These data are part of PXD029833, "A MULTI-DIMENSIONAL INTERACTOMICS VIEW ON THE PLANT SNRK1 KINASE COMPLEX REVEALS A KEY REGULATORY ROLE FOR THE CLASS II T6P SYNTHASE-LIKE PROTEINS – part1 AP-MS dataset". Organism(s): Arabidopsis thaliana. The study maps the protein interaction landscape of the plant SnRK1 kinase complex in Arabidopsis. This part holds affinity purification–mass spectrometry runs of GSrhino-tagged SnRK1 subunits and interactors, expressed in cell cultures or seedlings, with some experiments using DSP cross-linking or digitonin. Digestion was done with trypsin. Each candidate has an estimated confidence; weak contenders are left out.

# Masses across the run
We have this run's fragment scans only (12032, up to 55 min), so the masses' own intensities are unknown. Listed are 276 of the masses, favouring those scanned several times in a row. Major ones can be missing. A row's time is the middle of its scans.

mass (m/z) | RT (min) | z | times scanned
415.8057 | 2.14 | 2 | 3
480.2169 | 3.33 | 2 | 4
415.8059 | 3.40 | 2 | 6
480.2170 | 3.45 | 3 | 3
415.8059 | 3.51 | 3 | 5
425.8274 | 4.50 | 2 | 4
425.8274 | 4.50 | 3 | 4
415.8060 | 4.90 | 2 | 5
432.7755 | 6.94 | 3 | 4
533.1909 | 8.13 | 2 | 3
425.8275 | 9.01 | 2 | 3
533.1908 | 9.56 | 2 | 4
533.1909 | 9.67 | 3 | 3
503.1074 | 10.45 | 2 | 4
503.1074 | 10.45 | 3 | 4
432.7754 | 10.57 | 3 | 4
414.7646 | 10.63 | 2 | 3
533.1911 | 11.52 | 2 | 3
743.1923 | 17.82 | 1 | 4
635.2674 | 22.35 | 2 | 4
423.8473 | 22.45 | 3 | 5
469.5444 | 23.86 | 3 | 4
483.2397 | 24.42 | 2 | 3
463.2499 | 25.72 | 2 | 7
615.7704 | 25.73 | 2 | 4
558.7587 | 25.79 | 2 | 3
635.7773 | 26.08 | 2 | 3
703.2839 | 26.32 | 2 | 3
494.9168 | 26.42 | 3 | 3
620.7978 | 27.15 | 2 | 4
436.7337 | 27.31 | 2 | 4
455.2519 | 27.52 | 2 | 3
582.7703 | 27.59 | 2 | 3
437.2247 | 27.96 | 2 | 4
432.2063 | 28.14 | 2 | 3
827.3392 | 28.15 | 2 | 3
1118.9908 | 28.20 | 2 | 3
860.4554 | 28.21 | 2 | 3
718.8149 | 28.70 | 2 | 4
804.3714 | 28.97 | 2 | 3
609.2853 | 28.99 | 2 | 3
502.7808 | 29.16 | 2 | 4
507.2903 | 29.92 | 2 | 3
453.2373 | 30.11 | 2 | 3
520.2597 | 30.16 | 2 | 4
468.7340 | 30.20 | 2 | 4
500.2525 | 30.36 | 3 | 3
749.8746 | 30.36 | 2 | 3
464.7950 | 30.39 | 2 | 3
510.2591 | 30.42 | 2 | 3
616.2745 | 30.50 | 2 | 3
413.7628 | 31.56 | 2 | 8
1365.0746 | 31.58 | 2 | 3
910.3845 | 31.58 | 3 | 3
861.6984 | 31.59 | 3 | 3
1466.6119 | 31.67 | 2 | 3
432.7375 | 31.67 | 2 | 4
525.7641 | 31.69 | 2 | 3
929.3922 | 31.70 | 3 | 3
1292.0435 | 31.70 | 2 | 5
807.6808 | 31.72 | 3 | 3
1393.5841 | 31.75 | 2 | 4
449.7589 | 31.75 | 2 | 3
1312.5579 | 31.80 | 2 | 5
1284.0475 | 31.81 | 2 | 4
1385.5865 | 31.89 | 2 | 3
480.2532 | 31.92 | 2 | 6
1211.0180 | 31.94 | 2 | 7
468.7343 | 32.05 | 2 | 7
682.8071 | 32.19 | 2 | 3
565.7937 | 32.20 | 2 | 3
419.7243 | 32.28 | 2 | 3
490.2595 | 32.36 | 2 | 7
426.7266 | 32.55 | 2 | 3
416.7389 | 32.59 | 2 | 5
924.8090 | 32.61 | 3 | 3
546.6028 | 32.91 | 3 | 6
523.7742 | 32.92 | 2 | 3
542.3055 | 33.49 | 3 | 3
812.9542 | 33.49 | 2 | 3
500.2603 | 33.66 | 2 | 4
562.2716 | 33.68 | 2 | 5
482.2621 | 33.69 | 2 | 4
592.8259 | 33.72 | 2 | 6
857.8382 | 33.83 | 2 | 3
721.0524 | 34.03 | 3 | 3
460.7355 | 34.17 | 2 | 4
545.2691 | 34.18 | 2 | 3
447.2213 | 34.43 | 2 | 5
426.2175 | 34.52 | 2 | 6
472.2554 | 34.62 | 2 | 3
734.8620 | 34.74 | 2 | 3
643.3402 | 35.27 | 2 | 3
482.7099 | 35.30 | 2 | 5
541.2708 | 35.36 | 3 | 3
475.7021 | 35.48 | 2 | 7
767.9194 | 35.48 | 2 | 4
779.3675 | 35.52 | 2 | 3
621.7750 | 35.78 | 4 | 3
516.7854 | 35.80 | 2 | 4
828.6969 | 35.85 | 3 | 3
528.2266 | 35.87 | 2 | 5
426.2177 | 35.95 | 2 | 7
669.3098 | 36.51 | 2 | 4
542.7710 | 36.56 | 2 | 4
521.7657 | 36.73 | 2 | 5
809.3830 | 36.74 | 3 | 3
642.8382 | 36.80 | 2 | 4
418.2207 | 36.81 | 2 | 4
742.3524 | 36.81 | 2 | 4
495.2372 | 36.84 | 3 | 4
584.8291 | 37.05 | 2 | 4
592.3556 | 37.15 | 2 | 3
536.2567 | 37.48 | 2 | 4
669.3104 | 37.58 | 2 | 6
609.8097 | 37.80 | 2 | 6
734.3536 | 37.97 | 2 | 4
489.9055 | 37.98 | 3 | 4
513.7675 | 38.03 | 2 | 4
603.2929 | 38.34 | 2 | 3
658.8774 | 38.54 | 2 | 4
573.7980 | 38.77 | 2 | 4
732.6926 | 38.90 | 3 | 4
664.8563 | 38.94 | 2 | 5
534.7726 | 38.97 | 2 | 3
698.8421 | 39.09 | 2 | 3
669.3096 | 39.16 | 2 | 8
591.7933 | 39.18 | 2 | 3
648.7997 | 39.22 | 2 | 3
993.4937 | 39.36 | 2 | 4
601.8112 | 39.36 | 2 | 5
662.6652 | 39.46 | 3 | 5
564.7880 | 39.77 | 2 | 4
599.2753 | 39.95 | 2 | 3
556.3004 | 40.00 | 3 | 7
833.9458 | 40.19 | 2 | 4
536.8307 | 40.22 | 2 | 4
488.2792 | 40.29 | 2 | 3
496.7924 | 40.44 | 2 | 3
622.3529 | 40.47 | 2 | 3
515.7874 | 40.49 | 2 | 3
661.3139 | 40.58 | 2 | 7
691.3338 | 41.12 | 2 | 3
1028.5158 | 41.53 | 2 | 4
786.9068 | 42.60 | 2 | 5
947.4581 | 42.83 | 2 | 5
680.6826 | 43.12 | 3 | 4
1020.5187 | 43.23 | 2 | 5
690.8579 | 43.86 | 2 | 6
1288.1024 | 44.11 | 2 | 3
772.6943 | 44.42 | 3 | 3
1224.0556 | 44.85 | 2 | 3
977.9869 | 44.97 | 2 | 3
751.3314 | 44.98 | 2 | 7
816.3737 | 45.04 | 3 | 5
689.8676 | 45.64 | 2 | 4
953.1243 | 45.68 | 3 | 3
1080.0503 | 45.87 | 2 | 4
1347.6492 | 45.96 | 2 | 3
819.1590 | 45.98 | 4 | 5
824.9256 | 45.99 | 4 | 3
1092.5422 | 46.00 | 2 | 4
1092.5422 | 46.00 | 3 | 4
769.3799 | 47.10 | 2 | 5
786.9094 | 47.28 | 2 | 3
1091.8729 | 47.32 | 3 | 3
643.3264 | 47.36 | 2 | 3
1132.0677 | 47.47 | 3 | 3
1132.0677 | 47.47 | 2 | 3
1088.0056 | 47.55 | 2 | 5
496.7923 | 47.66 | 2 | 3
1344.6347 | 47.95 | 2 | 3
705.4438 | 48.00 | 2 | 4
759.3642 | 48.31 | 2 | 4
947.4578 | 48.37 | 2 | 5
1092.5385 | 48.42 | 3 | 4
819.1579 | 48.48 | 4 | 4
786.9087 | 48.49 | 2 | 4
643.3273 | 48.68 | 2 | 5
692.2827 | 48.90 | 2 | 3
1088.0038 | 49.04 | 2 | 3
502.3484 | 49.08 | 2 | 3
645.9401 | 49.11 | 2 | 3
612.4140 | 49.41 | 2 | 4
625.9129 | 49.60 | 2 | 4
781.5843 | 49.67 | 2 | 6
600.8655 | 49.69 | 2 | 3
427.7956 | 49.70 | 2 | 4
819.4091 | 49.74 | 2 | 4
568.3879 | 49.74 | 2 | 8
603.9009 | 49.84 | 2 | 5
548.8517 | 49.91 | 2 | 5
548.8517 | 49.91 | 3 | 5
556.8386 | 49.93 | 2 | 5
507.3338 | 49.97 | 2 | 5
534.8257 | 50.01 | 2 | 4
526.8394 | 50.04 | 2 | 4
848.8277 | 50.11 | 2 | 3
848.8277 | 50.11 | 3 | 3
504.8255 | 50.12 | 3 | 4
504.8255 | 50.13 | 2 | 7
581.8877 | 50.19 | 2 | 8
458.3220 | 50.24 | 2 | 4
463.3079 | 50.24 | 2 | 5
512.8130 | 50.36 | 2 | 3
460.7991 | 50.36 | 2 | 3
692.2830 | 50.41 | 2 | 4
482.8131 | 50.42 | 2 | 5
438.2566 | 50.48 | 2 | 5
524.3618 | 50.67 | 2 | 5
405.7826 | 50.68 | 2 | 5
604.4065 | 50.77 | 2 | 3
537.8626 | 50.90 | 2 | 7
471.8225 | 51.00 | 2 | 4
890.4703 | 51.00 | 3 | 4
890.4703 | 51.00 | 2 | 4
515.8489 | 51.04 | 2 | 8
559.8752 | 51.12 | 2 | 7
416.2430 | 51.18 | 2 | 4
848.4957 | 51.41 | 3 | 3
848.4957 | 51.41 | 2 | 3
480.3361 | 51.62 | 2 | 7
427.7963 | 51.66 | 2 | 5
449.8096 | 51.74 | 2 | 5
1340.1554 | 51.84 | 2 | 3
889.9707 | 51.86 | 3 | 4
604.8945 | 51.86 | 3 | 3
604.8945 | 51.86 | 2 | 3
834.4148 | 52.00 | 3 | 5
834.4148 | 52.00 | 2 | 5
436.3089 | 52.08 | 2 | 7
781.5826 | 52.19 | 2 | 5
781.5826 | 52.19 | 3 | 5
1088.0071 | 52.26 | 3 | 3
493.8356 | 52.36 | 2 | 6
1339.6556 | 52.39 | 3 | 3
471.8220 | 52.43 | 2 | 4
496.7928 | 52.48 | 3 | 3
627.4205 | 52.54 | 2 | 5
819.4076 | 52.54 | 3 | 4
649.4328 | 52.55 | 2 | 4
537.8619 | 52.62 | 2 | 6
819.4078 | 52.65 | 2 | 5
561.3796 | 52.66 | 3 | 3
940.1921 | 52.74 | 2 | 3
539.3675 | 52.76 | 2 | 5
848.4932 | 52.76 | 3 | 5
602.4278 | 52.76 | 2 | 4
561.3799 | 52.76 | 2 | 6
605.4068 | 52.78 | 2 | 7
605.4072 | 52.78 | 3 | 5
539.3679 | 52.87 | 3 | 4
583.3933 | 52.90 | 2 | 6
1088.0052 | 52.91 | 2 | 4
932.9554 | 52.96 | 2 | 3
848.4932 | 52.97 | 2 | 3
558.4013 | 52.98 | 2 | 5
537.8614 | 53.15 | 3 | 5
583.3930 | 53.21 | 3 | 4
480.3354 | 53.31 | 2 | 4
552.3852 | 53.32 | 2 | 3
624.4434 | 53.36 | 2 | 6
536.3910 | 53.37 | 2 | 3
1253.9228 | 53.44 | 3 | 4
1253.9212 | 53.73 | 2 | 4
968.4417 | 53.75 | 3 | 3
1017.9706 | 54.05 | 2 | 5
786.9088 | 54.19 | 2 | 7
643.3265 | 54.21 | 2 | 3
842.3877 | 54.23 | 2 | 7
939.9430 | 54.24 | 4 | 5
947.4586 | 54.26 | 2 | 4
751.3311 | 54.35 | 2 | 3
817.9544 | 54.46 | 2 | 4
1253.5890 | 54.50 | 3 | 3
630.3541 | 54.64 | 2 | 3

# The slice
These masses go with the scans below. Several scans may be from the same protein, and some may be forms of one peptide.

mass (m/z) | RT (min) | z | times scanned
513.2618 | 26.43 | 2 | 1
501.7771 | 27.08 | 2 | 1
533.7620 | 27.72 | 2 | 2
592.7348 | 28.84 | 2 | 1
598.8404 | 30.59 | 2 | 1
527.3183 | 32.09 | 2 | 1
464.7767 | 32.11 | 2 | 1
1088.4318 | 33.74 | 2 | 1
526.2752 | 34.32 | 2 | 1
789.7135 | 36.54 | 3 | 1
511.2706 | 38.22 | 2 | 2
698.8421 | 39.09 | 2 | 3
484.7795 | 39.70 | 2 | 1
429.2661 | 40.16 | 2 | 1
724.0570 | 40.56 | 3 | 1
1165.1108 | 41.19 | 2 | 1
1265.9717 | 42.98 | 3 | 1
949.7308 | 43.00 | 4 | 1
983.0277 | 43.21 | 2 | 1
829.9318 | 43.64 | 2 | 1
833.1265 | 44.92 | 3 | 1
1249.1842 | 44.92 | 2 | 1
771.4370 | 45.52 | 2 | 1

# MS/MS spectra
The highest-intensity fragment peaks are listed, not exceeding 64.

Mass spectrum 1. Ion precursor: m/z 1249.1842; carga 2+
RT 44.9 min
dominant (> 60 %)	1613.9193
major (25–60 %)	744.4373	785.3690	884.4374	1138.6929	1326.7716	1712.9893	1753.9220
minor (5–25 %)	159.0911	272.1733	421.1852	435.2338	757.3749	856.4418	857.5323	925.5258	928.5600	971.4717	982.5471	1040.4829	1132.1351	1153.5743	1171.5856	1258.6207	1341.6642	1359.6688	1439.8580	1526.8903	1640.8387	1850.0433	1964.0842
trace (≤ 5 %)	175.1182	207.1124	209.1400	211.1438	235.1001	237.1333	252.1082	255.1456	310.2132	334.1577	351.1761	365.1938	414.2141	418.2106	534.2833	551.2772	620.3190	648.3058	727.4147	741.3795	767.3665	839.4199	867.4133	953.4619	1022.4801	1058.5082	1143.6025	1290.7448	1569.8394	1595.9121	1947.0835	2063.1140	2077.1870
ID: SFWINHVSSLSTPLAIPLVYPR
Probability correct: 0.99
Protein: Protein transport protein SEC24 B (SEC24B, Q9M291)
Explained peaks: {"y1": 175.1182, "y2": 272.1733, "y3": 435.2338, "y6": 744.4373, "y7": 857.5323, "y8": 928.5600, "y10": 1138.6929, "y12": 1326.7716, "y13": 1439.8580, "y14": 1526.8903, "y15": 1613.9193, "y16": 1712.9893, "y17": 1850.0433, "y17^2+": 925.5258, "y19": 2077.1870, "y20^2+": 1132.1351, "b3": 421.1852, "b5": 648.3058, "b6": 785.3690, "b7": 884.4374, "b8": 971.4717, "b9": 1058.5082, "b10": 1171.5856, "b11": 1258.6207, "b12": 1359.6688, "b15": 1640.8387, "b16": 1753.9220, "b19": 2063.1140, "y2-17": 255.1456, "y3-17": 418.2106, "y6-17": 727.4147, "y15-18": 1595.9121, "y18-17": 1947.0835, "b6-18": 767.3665, "b7-17": 867.4133, "b8-18": 953.4619, "b9-18": 1040.4829, "b10-18": 1153.5743, "b12-18": 1341.6642, "a2": 207.1124, "a5": 620.3190, "a6": 757.3749, "a7": 856.4418, "int. HV-28": 209.1400, "int. PL": 211.1438, "int. HV": 237.1333, "int. NH": 252.1082, "int. PLV": 310.2132, "int. NHV": 351.1761, "int. INH": 365.1938, "int. WIN": 414.2141, "W immonium": 159.0911}

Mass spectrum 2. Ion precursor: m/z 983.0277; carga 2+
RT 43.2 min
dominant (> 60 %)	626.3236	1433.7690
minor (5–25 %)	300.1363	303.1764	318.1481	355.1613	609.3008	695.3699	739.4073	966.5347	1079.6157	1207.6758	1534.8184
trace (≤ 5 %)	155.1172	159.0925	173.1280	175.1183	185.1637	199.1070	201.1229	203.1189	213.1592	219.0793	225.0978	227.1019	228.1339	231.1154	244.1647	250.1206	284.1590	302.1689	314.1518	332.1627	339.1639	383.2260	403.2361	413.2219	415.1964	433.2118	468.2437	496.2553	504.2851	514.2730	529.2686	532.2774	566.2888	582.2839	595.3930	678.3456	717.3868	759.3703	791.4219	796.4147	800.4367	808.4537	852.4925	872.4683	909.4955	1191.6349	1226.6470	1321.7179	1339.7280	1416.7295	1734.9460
ID: VMSLTPEQINLLPPEQR
Probability correct: 0.99
Protein: ESP1 (AXX17_At1g68120, A0A178W8Y4)
Explained peaks: {"y1": 175.1183, "y2": 303.1764, "y4": 529.2686, "y5": 626.3236, "y6": 739.4073, "y7": 852.4925, "y8": 966.5347, "y9": 1079.6157, "y10": 1207.6758, "y12": 1433.7690, "y12^2+": 717.3868, "y13": 1534.8184, "y15": 1734.9460, "b2": 231.1154, "b3": 318.1481, "b5": 532.2774, "b11": 1226.6470, "b12": 1339.7280, "y3-17": 415.1964, "y5-17": 609.3008, "b3-18": 300.1363, "b4-18": 413.2219, "b5-18": 514.2730, "b12-18": 1321.7179, "a2": 203.1189, "a5": 504.2851, "int. SL-28": 173.1280, "int. TP": 199.1070, "int. SL": 201.1229, "int. MS": 219.0793, "int. PE": 227.1019, "int. IN": 228.1339, "int. SLT-18": 284.1590, "int. SLT": 302.1689, "int. MSL-18": 314.1518, "int. MSL": 332.1627, "int. PEQ": 355.1613, "int. MSLT": 433.2118, "int. PEQI": 468.2437, "int. PEQIN": 582.2839, "int. PEQINL": 695.3699}

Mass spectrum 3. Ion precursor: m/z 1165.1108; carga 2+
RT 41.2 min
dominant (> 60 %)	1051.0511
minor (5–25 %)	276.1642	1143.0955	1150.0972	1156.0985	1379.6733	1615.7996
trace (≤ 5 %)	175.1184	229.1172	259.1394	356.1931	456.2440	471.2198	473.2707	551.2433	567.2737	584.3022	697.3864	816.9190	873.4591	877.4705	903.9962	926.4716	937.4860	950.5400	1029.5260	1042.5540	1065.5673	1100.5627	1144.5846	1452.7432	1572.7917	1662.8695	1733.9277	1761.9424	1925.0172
ID: IDLNQIPRPGSSSSPIVYETR
Probability correct: 0.99
Protein: Protein transport protein SEC24 B (SEC24B, Q9M291)
Explained peaks: {"y1": 175.1184, "y2": 276.1642, "y7": 877.4705, "y13": 1379.6733, "y15^2+": 816.9190, "y16^2+": 873.4591, "y17^2+": 937.4860, "y19^2+": 1051.0511, "b2": 229.1172, "b4": 456.2440, "b5": 584.3022, "b6": 697.3864, "b8": 950.5400, "b14": 1452.7432, "b16": 1662.8695, "b17": 1761.9424, "b18": 1925.0172, "y2-17": 259.1394, "y4-17": 551.2433, "y15-17": 1615.7996, "b5-17": 567.2737, "precursor-18^2+": 1156.0985, "int. LNQ": 356.1931, "int. DLNQ": 471.2198, "int. PIVY": 473.2707}

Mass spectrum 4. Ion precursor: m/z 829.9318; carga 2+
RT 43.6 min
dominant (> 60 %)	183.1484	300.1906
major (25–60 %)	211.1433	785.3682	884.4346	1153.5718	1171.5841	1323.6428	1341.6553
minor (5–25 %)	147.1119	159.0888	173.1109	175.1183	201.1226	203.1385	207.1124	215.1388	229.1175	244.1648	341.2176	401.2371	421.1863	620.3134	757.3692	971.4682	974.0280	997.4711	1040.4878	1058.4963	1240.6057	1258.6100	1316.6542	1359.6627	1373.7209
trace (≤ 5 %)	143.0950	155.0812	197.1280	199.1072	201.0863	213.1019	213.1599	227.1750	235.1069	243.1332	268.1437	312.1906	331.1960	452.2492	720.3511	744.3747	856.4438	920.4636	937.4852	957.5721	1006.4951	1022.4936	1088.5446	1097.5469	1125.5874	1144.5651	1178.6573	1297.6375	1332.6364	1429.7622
Compared with scan 1, the neutral mass is about 838.50 Da lighter. The peaks in common include scan 1's b3, b6, b7, b8, b9, b10, b11 and b12. Shifted by that mass: scan 1's y10 to 300.1906 (y3 here).
ID: SFWINHVSSLSTPLA
Probability correct: 0.99
Protein: Protein transport protein SEC24 B (SEC24B, Q9M291)
Explained peaks: {"y2": 203.1385, "y3": 300.1906, "y4": 401.2371, "y11": 1125.5874, "b2": 235.1069, "b3": 421.1863, "b6": 785.3682, "b7": 884.4346, "b8": 971.4682, "b9": 1058.4963, "b10": 1171.5841, "b11": 1258.6100, "b12": 1359.6627, "b9-18": 1040.4878, "b10-18": 1153.5718, "b11-18": 1240.6057, "b12-18": 1341.6553, "b13-17^2+": 720.3511, "a2": 207.1124, "a6": 757.3692, "a7": 856.4438, "int. PL-28": 183.1484, "int. TP": 199.1072, "int. SL": 201.1226, "int. PL": 211.1433, "int. TPL": 312.1906, "W immonium": 159.0888}

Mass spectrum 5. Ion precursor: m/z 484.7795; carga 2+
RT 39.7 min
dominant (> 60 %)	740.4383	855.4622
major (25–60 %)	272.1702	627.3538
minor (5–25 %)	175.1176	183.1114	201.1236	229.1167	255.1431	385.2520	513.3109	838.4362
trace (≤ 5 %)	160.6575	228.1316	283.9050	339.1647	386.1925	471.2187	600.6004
ID: IDLNQIPR
Probability correct: 0.99
Protein: Protein transport protein SEC24 B (SEC24B, Q9M291)
Explained peaks: {"y1": 175.1176, "y2": 272.1702, "y3": 385.2520, "y4": 513.3109, "y5": 627.3538, "y6": 740.4383, "y7": 855.4622, "b2": 229.1167, "y2-17": 255.1431, "y7-17": 838.4362, "a2": 201.1236, "int. LN": 228.1316, "int. DLNQ": 471.2187}

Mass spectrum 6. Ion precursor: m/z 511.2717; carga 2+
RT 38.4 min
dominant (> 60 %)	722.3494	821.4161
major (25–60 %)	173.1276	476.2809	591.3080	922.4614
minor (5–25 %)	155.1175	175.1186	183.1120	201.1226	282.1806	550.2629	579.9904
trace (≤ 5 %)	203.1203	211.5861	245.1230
ID: VTVMDTLSR
Probability correct: 0.99
Protein: 26S proteasome non-ATPase regulatory subunit 2 homolog A (RPN1A, Q9SIV2) (or a close relative)
Explained peaks: {"y1": 175.1186, "y4": 476.2809, "y5": 591.3080, "y6": 722.3494, "y7": 821.4161, "y8": 922.4614, "b2": 201.1226, "y2-17": 245.1230, "b2-18": 183.1120, "b3-18": 282.1806, "a2": 173.1276}

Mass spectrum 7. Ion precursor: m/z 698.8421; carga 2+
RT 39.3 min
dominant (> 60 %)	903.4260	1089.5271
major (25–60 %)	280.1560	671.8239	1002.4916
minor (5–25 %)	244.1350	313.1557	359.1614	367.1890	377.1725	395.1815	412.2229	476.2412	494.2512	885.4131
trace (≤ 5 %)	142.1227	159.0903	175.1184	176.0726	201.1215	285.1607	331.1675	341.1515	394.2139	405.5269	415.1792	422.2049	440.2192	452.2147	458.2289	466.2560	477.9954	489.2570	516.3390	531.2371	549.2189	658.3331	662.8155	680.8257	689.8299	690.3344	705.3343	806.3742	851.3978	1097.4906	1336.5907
ID: unknown

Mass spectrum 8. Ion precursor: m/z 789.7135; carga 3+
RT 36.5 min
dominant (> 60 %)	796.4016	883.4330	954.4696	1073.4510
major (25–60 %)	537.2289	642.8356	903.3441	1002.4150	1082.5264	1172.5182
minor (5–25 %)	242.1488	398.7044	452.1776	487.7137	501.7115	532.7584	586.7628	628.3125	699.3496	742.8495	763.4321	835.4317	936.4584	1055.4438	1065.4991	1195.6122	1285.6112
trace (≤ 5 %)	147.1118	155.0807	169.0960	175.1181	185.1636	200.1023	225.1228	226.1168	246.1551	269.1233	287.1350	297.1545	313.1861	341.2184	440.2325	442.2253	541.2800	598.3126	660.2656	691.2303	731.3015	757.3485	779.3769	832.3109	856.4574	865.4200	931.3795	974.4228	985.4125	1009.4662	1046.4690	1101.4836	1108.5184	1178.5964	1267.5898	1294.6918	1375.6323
ID: no peptide assigned

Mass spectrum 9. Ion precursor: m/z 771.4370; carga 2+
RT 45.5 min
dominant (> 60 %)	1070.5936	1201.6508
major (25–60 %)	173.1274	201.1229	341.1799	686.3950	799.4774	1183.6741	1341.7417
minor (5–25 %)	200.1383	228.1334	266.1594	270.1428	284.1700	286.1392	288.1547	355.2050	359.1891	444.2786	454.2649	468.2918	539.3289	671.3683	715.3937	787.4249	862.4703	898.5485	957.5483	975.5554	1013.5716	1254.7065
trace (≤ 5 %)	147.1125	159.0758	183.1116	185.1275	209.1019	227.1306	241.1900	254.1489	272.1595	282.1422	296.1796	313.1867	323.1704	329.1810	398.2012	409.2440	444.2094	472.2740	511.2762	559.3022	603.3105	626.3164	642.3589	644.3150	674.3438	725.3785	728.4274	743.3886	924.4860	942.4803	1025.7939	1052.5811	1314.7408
ID: SLSALGDVIFALAHK
Probability correct: 0.99
Protein: Kinesin-like protein KIN-14J (KIN14J, B3H6Z8) (or a close relative)
Explained peaks: {"y1": 147.1125, "y2": 284.1700, "y3": 355.2050, "y4": 468.2918, "y5": 539.3289, "y6": 686.3950, "y7": 799.4774, "y8": 898.5485, "y9": 1013.5716, "y10": 1070.5936, "y11": 1183.6741, "y12": 1254.7065, "y13": 1341.7417, "y13^2+": 671.3683, "b2": 201.1229, "b3": 288.1547, "b4": 359.1891, "b5": 472.2740, "b7": 644.3150, "b8": 743.3886, "y2-18": 266.1594, "y10-18": 1052.5811, "b2-18": 183.1116, "b3-18": 270.1428, "b4-18": 341.1799, "b5-18": 454.2649, "b6-18": 511.2762, "b7-18": 626.3164, "b8-18": 725.3785, "a2": 173.1274, "a5": 444.2786, "a8": 715.3937, "int. SA": 159.0758, "int. AL": 185.1275, "int. AH": 209.1019, "int. LSA-18": 254.1489, "int. LSA": 272.1595, "int. LGD": 286.1392, "int. SALG": 329.1810}

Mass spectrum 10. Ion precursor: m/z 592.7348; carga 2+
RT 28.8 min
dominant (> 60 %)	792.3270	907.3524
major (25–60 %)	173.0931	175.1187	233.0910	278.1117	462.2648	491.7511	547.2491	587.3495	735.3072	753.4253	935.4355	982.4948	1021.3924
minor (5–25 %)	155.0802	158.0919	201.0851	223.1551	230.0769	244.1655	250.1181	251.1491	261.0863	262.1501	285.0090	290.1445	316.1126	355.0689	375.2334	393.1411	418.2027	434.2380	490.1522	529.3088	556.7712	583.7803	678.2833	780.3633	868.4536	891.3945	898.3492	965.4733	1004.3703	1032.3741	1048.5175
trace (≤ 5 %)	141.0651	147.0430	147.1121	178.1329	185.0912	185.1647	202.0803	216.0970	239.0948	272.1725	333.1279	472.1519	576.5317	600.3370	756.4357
ID: YNDGGMEQDR
Probability correct: 0.99
Protein: hypothetical protein (AT9943_LOCUS1748, A0A7G2DUN1)
Explained peaks: {"y1": 175.1187, "y2": 290.1445, "y3": 418.2027, "y4": 547.2491, "y5": 678.2833, "y6": 735.3072, "y7": 792.3270, "y8": 907.3524, "y9": 1021.3924, "b2": 278.1117, "b3": 393.1411, "y1-17": 158.0919, "y9-17": 1004.3703, "b2-17": 261.0863, "b5-17": 490.1522, "a2": 250.1181, "int. ND-28": 202.0803, "int. ND": 230.0769}

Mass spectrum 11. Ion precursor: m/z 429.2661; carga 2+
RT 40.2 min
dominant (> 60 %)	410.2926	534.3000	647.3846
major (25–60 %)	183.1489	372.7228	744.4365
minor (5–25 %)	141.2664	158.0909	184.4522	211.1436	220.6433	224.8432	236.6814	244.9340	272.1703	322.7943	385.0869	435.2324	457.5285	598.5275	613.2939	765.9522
Against scan 1, this peptide measures about 1639.84 Da lighter. The peaks in common include that scan's y2, y3 and y6.
ID: IPLVYPR
Probability correct: 0.99
Protein: Protein transport protein SEC24 B (SEC24B, Q9M291) (or a close relative)
Explained peaks: {"y2": 272.1703, "y3": 435.2324, "y4": 534.3000, "y5": 647.3846, "y6": 744.4365, "y6^2+": 372.7228, "b2": 211.1436, "y1-17": 158.0909, "a2": 183.1489}

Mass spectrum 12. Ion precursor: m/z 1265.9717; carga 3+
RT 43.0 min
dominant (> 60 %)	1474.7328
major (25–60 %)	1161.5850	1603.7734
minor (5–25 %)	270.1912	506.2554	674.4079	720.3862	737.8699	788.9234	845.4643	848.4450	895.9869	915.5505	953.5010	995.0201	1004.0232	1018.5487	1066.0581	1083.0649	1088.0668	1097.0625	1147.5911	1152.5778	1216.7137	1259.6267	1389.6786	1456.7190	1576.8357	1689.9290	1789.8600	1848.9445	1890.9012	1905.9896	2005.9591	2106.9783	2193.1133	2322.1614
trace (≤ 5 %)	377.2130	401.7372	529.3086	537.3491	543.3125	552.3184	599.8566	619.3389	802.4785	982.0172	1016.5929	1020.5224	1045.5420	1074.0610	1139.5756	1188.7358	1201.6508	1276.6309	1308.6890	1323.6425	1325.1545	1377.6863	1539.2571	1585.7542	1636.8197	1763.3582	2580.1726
ID: RIPGLHQITSIGSTDITDTWEPTEEGLQTIETTR
Probability correct: 0.99
Protein: hypothetical protein (AT9943_LOCUS1748, A0A7G2DUN1)
Explained peaks: {"y3": 377.2130, "y4": 506.2554, "y5": 619.3389, "y6": 720.3862, "y7": 848.4450, "y9": 1018.5487, "y10": 1147.5911, "y11": 1276.6309, "y12": 1377.6863, "y13": 1474.7328, "y13^2+": 737.8699, "y14": 1603.7734, "y15": 1789.8600, "y16": 1890.9012, "y18": 2106.9783, "y23": 2580.1726, "b2": 270.1912, "b5": 537.3491, "b6": 674.4079, "b7^2+": 401.7372, "b8": 915.5505, "b9": 1016.5929, "b10^2+": 552.3184, "b11": 1216.7137, "b15": 1576.8357, "b15^2+": 788.9234, "b16": 1689.9290, "b16^2+": 845.4643, "b17^2+": 895.9869, "b18": 1905.9896, "b18^2+": 953.5010, "b19^2+": 1004.0232, "b20": 2193.1133, "b20^2+": 1097.0625, "b21": 2322.1614, "b21^2+": 1161.5850, "b24^2+": 1325.1545, "b25^2+": 1389.6786, "y13-18": 1456.7190, "y14-18": 1585.7542, "b10-18^2+": 543.3125, "b11-18^2+": 599.8566, "b19-18^2+": 995.0201, "b20-18^2+": 1088.0668, "b21-18^2+": 1152.5778, "b30-18^2+": 1636.8197}

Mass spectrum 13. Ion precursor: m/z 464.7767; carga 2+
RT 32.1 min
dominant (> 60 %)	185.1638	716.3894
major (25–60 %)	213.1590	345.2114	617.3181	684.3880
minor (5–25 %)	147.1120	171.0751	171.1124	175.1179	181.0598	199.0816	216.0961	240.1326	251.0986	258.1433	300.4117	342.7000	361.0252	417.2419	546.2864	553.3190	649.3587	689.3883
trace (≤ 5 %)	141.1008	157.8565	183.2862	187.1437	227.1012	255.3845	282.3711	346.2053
ID: LVVAEAAQK
Probability correct: 0.99
Protein: AUGMIN subunit 4 (AUG4, Q8GYM3)
Explained peaks: {"y1": 147.1120, "y3": 346.2053, "y4": 417.2419, "y5": 546.2864, "y6": 617.3181, "y7": 716.3894, "b2": 213.1590, "y2-17": 258.1433, "a2": 185.1638, "int. VA": 171.1124}

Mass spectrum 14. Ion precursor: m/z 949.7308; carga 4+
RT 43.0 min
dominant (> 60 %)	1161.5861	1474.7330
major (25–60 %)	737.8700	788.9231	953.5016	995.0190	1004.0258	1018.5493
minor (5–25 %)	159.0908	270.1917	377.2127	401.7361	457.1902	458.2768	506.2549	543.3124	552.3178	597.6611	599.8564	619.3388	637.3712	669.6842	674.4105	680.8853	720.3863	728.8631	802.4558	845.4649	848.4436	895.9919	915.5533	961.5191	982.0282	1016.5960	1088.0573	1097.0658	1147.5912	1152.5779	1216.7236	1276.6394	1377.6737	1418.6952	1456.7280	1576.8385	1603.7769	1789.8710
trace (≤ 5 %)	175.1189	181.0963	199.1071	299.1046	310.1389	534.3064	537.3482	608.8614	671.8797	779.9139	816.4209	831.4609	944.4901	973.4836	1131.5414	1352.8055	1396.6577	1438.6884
Same neutral mass as scan 12, in a different charge state and at about the same time. Shared peaks include that scan's y7, y9, y10, y11, y12, y13, y13^2+ and y14.
ID: RIPGLHQITSIGSTDITDTWEPTEEGLQTIETTR
Probability correct: 0.99
Protein: hypothetical protein (AT9943_LOCUS1748, A0A7G2DUN1)
Explained peaks: {"y1": 175.1189, "y3": 377.2127, "y4": 506.2549, "y5": 619.3388, "y6": 720.3863, "y7": 848.4436, "y8": 961.5191, "y9": 1018.5493, "y10": 1147.5912, "y11": 1276.6394, "y12": 1377.6737, "y13": 1474.7330, "y13^2+": 737.8700, "y14": 1603.7769, "b2": 270.1917, "b5": 537.3482, "b6": 674.4105, "b7^2+": 401.7361, "b8": 915.5533, "b8^2+": 458.2768, "b9": 1016.5960, "b10^2+": 552.3178, "b11^2+": 608.8614, "b12^2+": 637.3712, "b13^2+": 680.8853, "b15": 1576.8385, "b15^2+": 788.9231, "b16^2+": 845.4649, "b17^2+": 895.9919, "b17^3+": 597.6611, "b18^2+": 953.5016, "b19^2+": 1004.0258, "b19^3+": 669.6842, "b20^2+": 1097.0658, "b21^2+": 1161.5861, "y13-18": 1456.7280, "y13-18^2+": 728.8631, "b10-18^2+": 543.3124, "b11-18^2+": 599.8564, "b13-18^2+": 671.8797, "b15-18^2+": 779.9139, "b19-18^2+": 995.0190, "b20-18^2+": 1088.0573, "b21-18^2+": 1152.5779, "int. PT-18": 181.0963, "int. PT": 199.1071, "int. EPTE": 457.1902, "W immonium": 159.0908}

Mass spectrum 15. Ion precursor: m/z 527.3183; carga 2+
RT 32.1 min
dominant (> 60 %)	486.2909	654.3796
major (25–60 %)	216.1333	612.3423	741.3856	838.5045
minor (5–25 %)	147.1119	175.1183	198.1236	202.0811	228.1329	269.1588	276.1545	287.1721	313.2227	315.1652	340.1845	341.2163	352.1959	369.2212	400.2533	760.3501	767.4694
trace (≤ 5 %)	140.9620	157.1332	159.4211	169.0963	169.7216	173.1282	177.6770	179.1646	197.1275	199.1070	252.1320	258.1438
ID: KSALPAPELK
Probability correct: 0.90
Protein: hypothetical protein (At2g01640, A0A178VZL7)
Explained peaks: {"y1": 147.1119, "y4": 486.2909, "y6": 654.3796, "y7": 767.4694, "y8": 838.5045, "b2": 216.1333, "b3": 287.1721, "b4": 400.2533, "b2-18": 198.1236, "b2-17": 199.1070, "b3-18": 269.1588, "int. PA": 169.0963, "int. PEL": 340.1845}

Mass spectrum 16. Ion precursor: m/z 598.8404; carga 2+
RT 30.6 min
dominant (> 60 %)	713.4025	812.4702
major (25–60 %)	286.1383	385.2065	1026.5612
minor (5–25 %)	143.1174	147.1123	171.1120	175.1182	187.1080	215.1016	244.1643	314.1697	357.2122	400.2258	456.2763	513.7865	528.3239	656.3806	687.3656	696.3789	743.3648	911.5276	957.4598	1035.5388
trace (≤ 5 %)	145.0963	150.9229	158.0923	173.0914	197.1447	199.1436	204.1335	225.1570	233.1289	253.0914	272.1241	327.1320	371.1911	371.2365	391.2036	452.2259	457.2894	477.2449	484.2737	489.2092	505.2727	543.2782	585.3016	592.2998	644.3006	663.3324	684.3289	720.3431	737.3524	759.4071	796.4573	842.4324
ID: AVDVVGQAGRPK
Probability correct: 0.99
Protein: 26S proteasome non-ATPase regulatory subunit 2 homolog A (RPN1A, Q9SIV2) (or a close relative)
Explained peaks: {"y1": 147.1123, "y2": 244.1643, "y4": 457.2894, "y5": 528.3239, "y6": 656.3806, "y7": 713.4025, "y8": 812.4702, "y9^2+": 456.2763, "y10": 1026.5612, "y10^2+": 513.7865, "b2": 171.1120, "b3": 286.1383, "b4": 385.2065, "b5": 484.2737, "y7-17": 696.3789, "y10-17^2+": 505.2727, "a2": 143.1174, "a4": 357.2122, "int. VD-28": 187.1080, "int. VV": 199.1436, "int. VD": 215.1016, "int. VDV": 314.1697, "int. DVVG": 371.1911}

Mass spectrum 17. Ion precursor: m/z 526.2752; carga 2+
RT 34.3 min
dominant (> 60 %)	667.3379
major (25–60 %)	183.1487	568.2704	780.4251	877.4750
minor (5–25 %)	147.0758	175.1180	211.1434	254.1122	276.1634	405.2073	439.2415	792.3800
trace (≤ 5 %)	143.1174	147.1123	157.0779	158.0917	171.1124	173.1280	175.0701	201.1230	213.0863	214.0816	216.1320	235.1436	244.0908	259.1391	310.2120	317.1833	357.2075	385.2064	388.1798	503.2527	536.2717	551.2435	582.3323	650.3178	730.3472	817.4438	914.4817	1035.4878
Against scan 3, this peptide measures about 1277.67 Da lighter. Shared peaks include that scan's y1, y2 and y7. Shifted by that mass: that scan's b14 to 175.0701 (b2 here), b16 to 385.2064 (b4 here).
ID: SSPIVYETR
Probability correct: 0.99
Protein: Protein transport protein SEC24 B (SEC24B, Q9M291)
Explained peaks: {"y1": 175.1180, "y2": 276.1634, "y3": 405.2073, "y4": 568.2704, "y5": 667.3379, "y6": 780.4251, "y7": 877.4750, "y7^2+": 439.2415, "b2": 175.0701, "b4": 385.2064, "y1-17": 158.0917, "y2-17": 259.1391, "y3-17": 388.1798, "y4-17": 551.2435, "y5-17": 650.3178, "b3-18": 254.1122, "a2": 147.0758, "int. PI-28": 183.1487, "int. PI": 211.1434, "int. PIV": 310.2120}

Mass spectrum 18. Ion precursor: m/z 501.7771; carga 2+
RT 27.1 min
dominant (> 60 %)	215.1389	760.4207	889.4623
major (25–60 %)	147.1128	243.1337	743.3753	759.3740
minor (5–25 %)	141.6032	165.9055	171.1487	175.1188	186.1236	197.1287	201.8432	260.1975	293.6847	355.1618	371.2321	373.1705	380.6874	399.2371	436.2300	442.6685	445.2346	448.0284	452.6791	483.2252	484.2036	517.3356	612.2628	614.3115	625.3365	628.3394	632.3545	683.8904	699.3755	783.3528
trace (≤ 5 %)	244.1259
ID: IEQDKEIK
Probability correct: 0.99
Protein: Ubiquitin carboxyl-terminal hydrolase 3 (UCH3, Q8GWE1)
Explained peaks: {"y1": 147.1128, "y2": 260.1975, "y4": 517.3356, "y6": 760.4207, "y7": 889.4623, "y7^2+": 445.2346, "b2": 243.1337, "b5": 614.3115, "y3-18": 371.2321, "y7-18^2+": 436.2300, "a2": 215.1389, "int. DKE-18": 355.1618, "int. DKE": 373.1705}

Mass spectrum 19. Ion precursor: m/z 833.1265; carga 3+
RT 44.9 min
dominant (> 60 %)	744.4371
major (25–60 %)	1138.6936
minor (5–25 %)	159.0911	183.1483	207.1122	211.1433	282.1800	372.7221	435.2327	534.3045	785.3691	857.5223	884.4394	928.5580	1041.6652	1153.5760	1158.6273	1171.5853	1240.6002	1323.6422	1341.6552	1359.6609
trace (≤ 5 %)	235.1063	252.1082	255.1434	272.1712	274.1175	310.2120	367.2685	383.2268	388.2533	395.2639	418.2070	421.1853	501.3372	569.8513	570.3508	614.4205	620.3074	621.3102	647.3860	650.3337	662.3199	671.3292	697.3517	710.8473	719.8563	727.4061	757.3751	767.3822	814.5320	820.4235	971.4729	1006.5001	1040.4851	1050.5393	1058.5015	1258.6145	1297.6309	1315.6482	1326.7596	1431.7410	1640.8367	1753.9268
Same neutral mass as scan 1, at another charge and at about the same time. Shared peaks include scan 1's b15, b16, y2, y3, y6, y7, y8 and y10.
ID: SFWINHVSSLSTPLAIPLVYPR
Probability correct: 0.98
Protein: Protein transport protein SEC24 B (SEC24B, Q9M291)
Explained peaks: {"y2": 272.1712, "y3": 435.2327, "y4": 534.3045, "y5": 647.3860, "y6": 744.4371, "y6^2+": 372.7221, "y7": 857.5223, "y8": 928.5580, "y10": 1138.6936, "y10^2+": 569.8513, "b2": 235.1063, "b3": 421.1853, "b6": 785.3691, "b7": 884.4394, "b8": 971.4729, "b9": 1058.5015, "b10": 1171.5853, "b11": 1258.6145, "b12": 1359.6609, "b15": 1640.8367, "b16": 1753.9268, "y2-17": 255.1434, "y3-17": 418.2070, "y6-17": 727.4061, "b9-18": 1040.4851, "b10-18": 1153.5760, "b11-18": 1240.6002, "b12-18": 1341.6552, "b12-18^2+": 671.3292, "b13-18^2+": 719.8563, "a2": 207.1122, "a6": 757.3751, "int. PL-28": 183.1483, "int. PL": 211.1433, "int. NH": 252.1082, "int. PLA": 282.1800, "int. PLV": 310.2120, "int. TPLA": 383.2268, "int. PLAI": 395.2639, "W immonium": 159.0911}

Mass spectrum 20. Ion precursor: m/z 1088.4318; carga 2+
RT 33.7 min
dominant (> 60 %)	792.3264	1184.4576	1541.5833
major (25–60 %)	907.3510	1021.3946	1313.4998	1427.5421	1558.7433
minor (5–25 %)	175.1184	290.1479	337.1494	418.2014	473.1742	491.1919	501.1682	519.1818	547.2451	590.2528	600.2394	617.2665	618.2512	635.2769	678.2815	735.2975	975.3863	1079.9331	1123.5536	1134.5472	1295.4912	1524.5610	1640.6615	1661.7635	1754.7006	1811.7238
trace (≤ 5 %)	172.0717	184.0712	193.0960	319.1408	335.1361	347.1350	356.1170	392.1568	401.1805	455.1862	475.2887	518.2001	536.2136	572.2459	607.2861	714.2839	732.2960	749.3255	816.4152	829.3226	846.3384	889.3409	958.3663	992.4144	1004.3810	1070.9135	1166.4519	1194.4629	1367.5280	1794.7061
Relative to scan 10, the neutral mass is about 991.39 Da heavier. Shared peaks include that scan's y2, y3, y4, y5, y6, y7, y8 and y9.
ID: GSGYGNVNNEYNDGGMEQDR
Probability correct: 0.99
Protein: hypothetical protein (AT9943_LOCUS1748, A0A7G2DUN1)
Explained peaks: {"y1": 175.1184, "y2": 290.1479, "y3": 418.2014, "y4": 547.2451, "y5": 678.2815, "y6": 735.2975, "y7": 792.3264, "y8": 907.3510, "y9": 1021.3946, "y10": 1184.4576, "y11": 1313.4998, "y12": 1427.5421, "y12^2+": 714.2839, "y13": 1541.5833, "y14": 1640.6615, "y15": 1754.7006, "y16": 1811.7238, "b6": 536.2136, "b7": 635.2769, "b8": 749.3255, "b10": 992.4144, "y3-17": 401.1805, "y8-18": 889.3409, "y9-17": 1004.3810, "y10-18": 1166.4519, "y11-18": 1295.4912, "y13-17": 1524.5610, "y16-17": 1794.7061, "b3-18": 184.0712, "b4-18": 347.1350, "b6-18": 518.2001, "b6-17": 519.1818, "b7-18": 617.2665, "b7-17": 618.2512, "b8-17": 732.2960, "b9-17": 846.3384, "b10-17": 975.3863, "b13-17": 1367.5280, "precursor-17^2+": 1079.9331, "int. GN": 172.0717, "int. YGN": 335.1361, "int. GYGN": 392.1568}

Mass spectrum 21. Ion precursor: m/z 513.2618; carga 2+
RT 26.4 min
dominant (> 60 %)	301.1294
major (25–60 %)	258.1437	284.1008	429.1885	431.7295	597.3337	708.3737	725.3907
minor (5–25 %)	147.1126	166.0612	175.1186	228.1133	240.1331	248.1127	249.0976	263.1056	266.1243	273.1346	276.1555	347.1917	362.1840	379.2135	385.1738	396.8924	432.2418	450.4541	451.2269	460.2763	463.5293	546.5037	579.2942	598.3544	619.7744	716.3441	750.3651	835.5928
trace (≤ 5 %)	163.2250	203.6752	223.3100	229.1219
ID: YHQHLAEK
Probability correct: 0.99
Protein: ABC transporter F family member 1 (ABCF1, Q9FJH6)
Explained peaks: {"y1": 147.1126, "y2": 276.1555, "y3": 347.1917, "y4": 460.2763, "y5": 597.3337, "y6": 725.3907, "y7^2+": 431.7295, "b2": 301.1294, "b3": 429.1885, "b6": 750.3651, "y2-18": 258.1437, "a2": 273.1346, "int. HQ": 266.1243, "int. HLAE": 451.2269}

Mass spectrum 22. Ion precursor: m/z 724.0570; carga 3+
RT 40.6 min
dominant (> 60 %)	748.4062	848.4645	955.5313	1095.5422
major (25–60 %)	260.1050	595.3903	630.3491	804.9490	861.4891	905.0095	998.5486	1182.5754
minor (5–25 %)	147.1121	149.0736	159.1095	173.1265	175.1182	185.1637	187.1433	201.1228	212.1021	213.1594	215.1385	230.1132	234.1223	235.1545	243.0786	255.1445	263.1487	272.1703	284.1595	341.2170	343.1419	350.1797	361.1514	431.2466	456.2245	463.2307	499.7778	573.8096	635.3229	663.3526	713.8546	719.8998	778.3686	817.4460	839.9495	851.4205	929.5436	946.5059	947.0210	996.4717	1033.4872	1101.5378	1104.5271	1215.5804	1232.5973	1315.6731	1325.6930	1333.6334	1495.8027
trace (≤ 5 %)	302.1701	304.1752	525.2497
ID: MQTISIGINNVHHEPILPR at M+1
Probability correct: 0.99
Protein: Inorganic pyrophosphatase 1 (PS2, Q67YC0)
Explained peaks: {"y1": 175.1182, "y2": 272.1703, "y5": 595.3903, "y7": 861.4891, "y7^2+": 431.2466, "y8": 998.5486, "y8^2+": 499.7778, "y11": 1325.6930, "y11^2+": 663.3526, "y12^2+": 719.8998, "y13": 1495.8027, "y13^2+": 748.4062, "y14^2+": 804.9490, "y15^2+": 848.4645, "y16^2+": 905.0095, "y17^2+": 955.5313, "b2": 260.1050, "b3": 361.1514, "y2-17": 255.1445, "y15-17^2+": 839.9495, "y17-17^2+": 947.0210, "b2-17": 243.0786, "b3-18": 343.1419, "b4-18": 456.2245, "int. IS-28": 173.1265, "int. TI-28": 187.1433, "int. IS": 201.1228, "int. QT-18": 212.1021, "int. TI": 215.1385, "int. QT": 230.1132, "int. TIS-18": 284.1595, "int. TIS": 302.1701}

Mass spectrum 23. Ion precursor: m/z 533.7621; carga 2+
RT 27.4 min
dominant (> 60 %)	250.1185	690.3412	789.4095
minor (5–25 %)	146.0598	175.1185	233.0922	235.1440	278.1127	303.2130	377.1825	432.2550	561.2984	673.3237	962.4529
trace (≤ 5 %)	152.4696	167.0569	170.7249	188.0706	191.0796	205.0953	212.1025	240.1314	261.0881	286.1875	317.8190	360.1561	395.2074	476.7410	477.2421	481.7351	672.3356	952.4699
ID: NYVEEEKR
Probability correct: 0.99
Protein: Uncharacterized protein (AN1_LOCUS17275, A0A654FLZ1)
Explained peaks: {"y1": 175.1185, "y2": 303.2130, "y3": 432.2550, "y4": 561.2984, "y5": 690.3412, "y6": 789.4095, "y6^2+": 395.2074, "y7": 952.4699, "y7^2+": 476.7410, "b2": 278.1127, "b3": 377.1825, "y2-17": 286.1875, "y5-18": 672.3356, "b2-17": 261.0881, "b3-17": 360.1561, "a2": 250.1185}

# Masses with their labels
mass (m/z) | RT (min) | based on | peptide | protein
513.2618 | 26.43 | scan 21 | YHQHLAEK | ABCF1
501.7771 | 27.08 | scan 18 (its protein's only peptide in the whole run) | IEQDKEIK | UCH3 (rests on one peptide)
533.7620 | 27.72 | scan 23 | NYVEEEKR | Uncharacterized protein (A0A654FLZ1)
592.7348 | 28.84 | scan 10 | YNDGGMEQDR | hypothetical protein (A0A7G2DUN1)
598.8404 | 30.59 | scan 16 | AVDVVGQAGRPK | RPN1A (or a close relative)
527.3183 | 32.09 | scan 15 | KSALPAPELK | hypothetical protein (A0A178VZL7)
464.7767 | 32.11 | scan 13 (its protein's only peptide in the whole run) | LVVAEAAQK | AUG4 (rests on one peptide)
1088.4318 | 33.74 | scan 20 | GSGYGNVNNEYNDGGMEQDR | hypothetical protein (A0A7G2DUN1)
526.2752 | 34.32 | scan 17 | SSPIVYETR | SEC24B
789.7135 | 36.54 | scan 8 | unknown | -
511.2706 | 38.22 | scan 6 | VTVMDTLSR | RPN1A (or a close relative)
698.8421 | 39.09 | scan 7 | unknown | -
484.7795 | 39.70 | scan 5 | IDLNQIPR | SEC24B
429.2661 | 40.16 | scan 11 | IPLVYPR | SEC24B (or a close relative)
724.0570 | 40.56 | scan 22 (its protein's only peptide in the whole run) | MQTISIGINNVHHEPILPR at M+1 | PS2 (rests on one peptide)
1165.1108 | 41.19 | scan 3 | IDLNQIPRPGSSSSPIVYETR | SEC24B
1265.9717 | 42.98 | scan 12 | RIPGLHQITSIGSTDITDTWEPTEEGLQTIETTR | hypothetical protein (A0A7G2DUN1)
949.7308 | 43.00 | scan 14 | RIPGLHQITSIGSTDITDTWEPTEEGLQTIETTR | hypothetical protein (A0A7G2DUN1)
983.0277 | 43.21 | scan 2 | VMSLTPEQINLLPPEQR | ESP1 (A0A178W8Y4)
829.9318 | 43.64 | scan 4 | SFWINHVSSLSTPLA | SEC24B
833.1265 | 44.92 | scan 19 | SFWINHVSSLSTPLAIPLVYPR | SEC24B
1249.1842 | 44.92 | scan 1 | SFWINHVSSLSTPLAIPLVYPR | SEC24B
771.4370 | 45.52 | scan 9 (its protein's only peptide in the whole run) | SLSALGDVIFALAHK | KIN14J (or a close relative) (rests on one peptide)

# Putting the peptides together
- Scans 1, 3, 4, 5, 11, 17 and 19: 6 peptides of Protein transport protein SEC24 B (SEC24B, Q9M291). These scans cover residues 334-354 and 929-950 of its 1096 residues. 1 of the peptides could also come from a close relative.
- Scans 6 and 16: 2 peptides of 26S proteasome non-ATPase regulatory subunit 2 homolog A (RPN1A, Q9SIV2). These scans cover residues 686-694 and 831-842 of its 891 residues. Each could also come from a close relative.
- Scans 10, 12, 14 and 20: 3 peptides of hypothetical protein (AT9943_LOCUS1748, A0A7G2DUN1). These scans cover residues 18-51 and 156-175 of its 787 residues.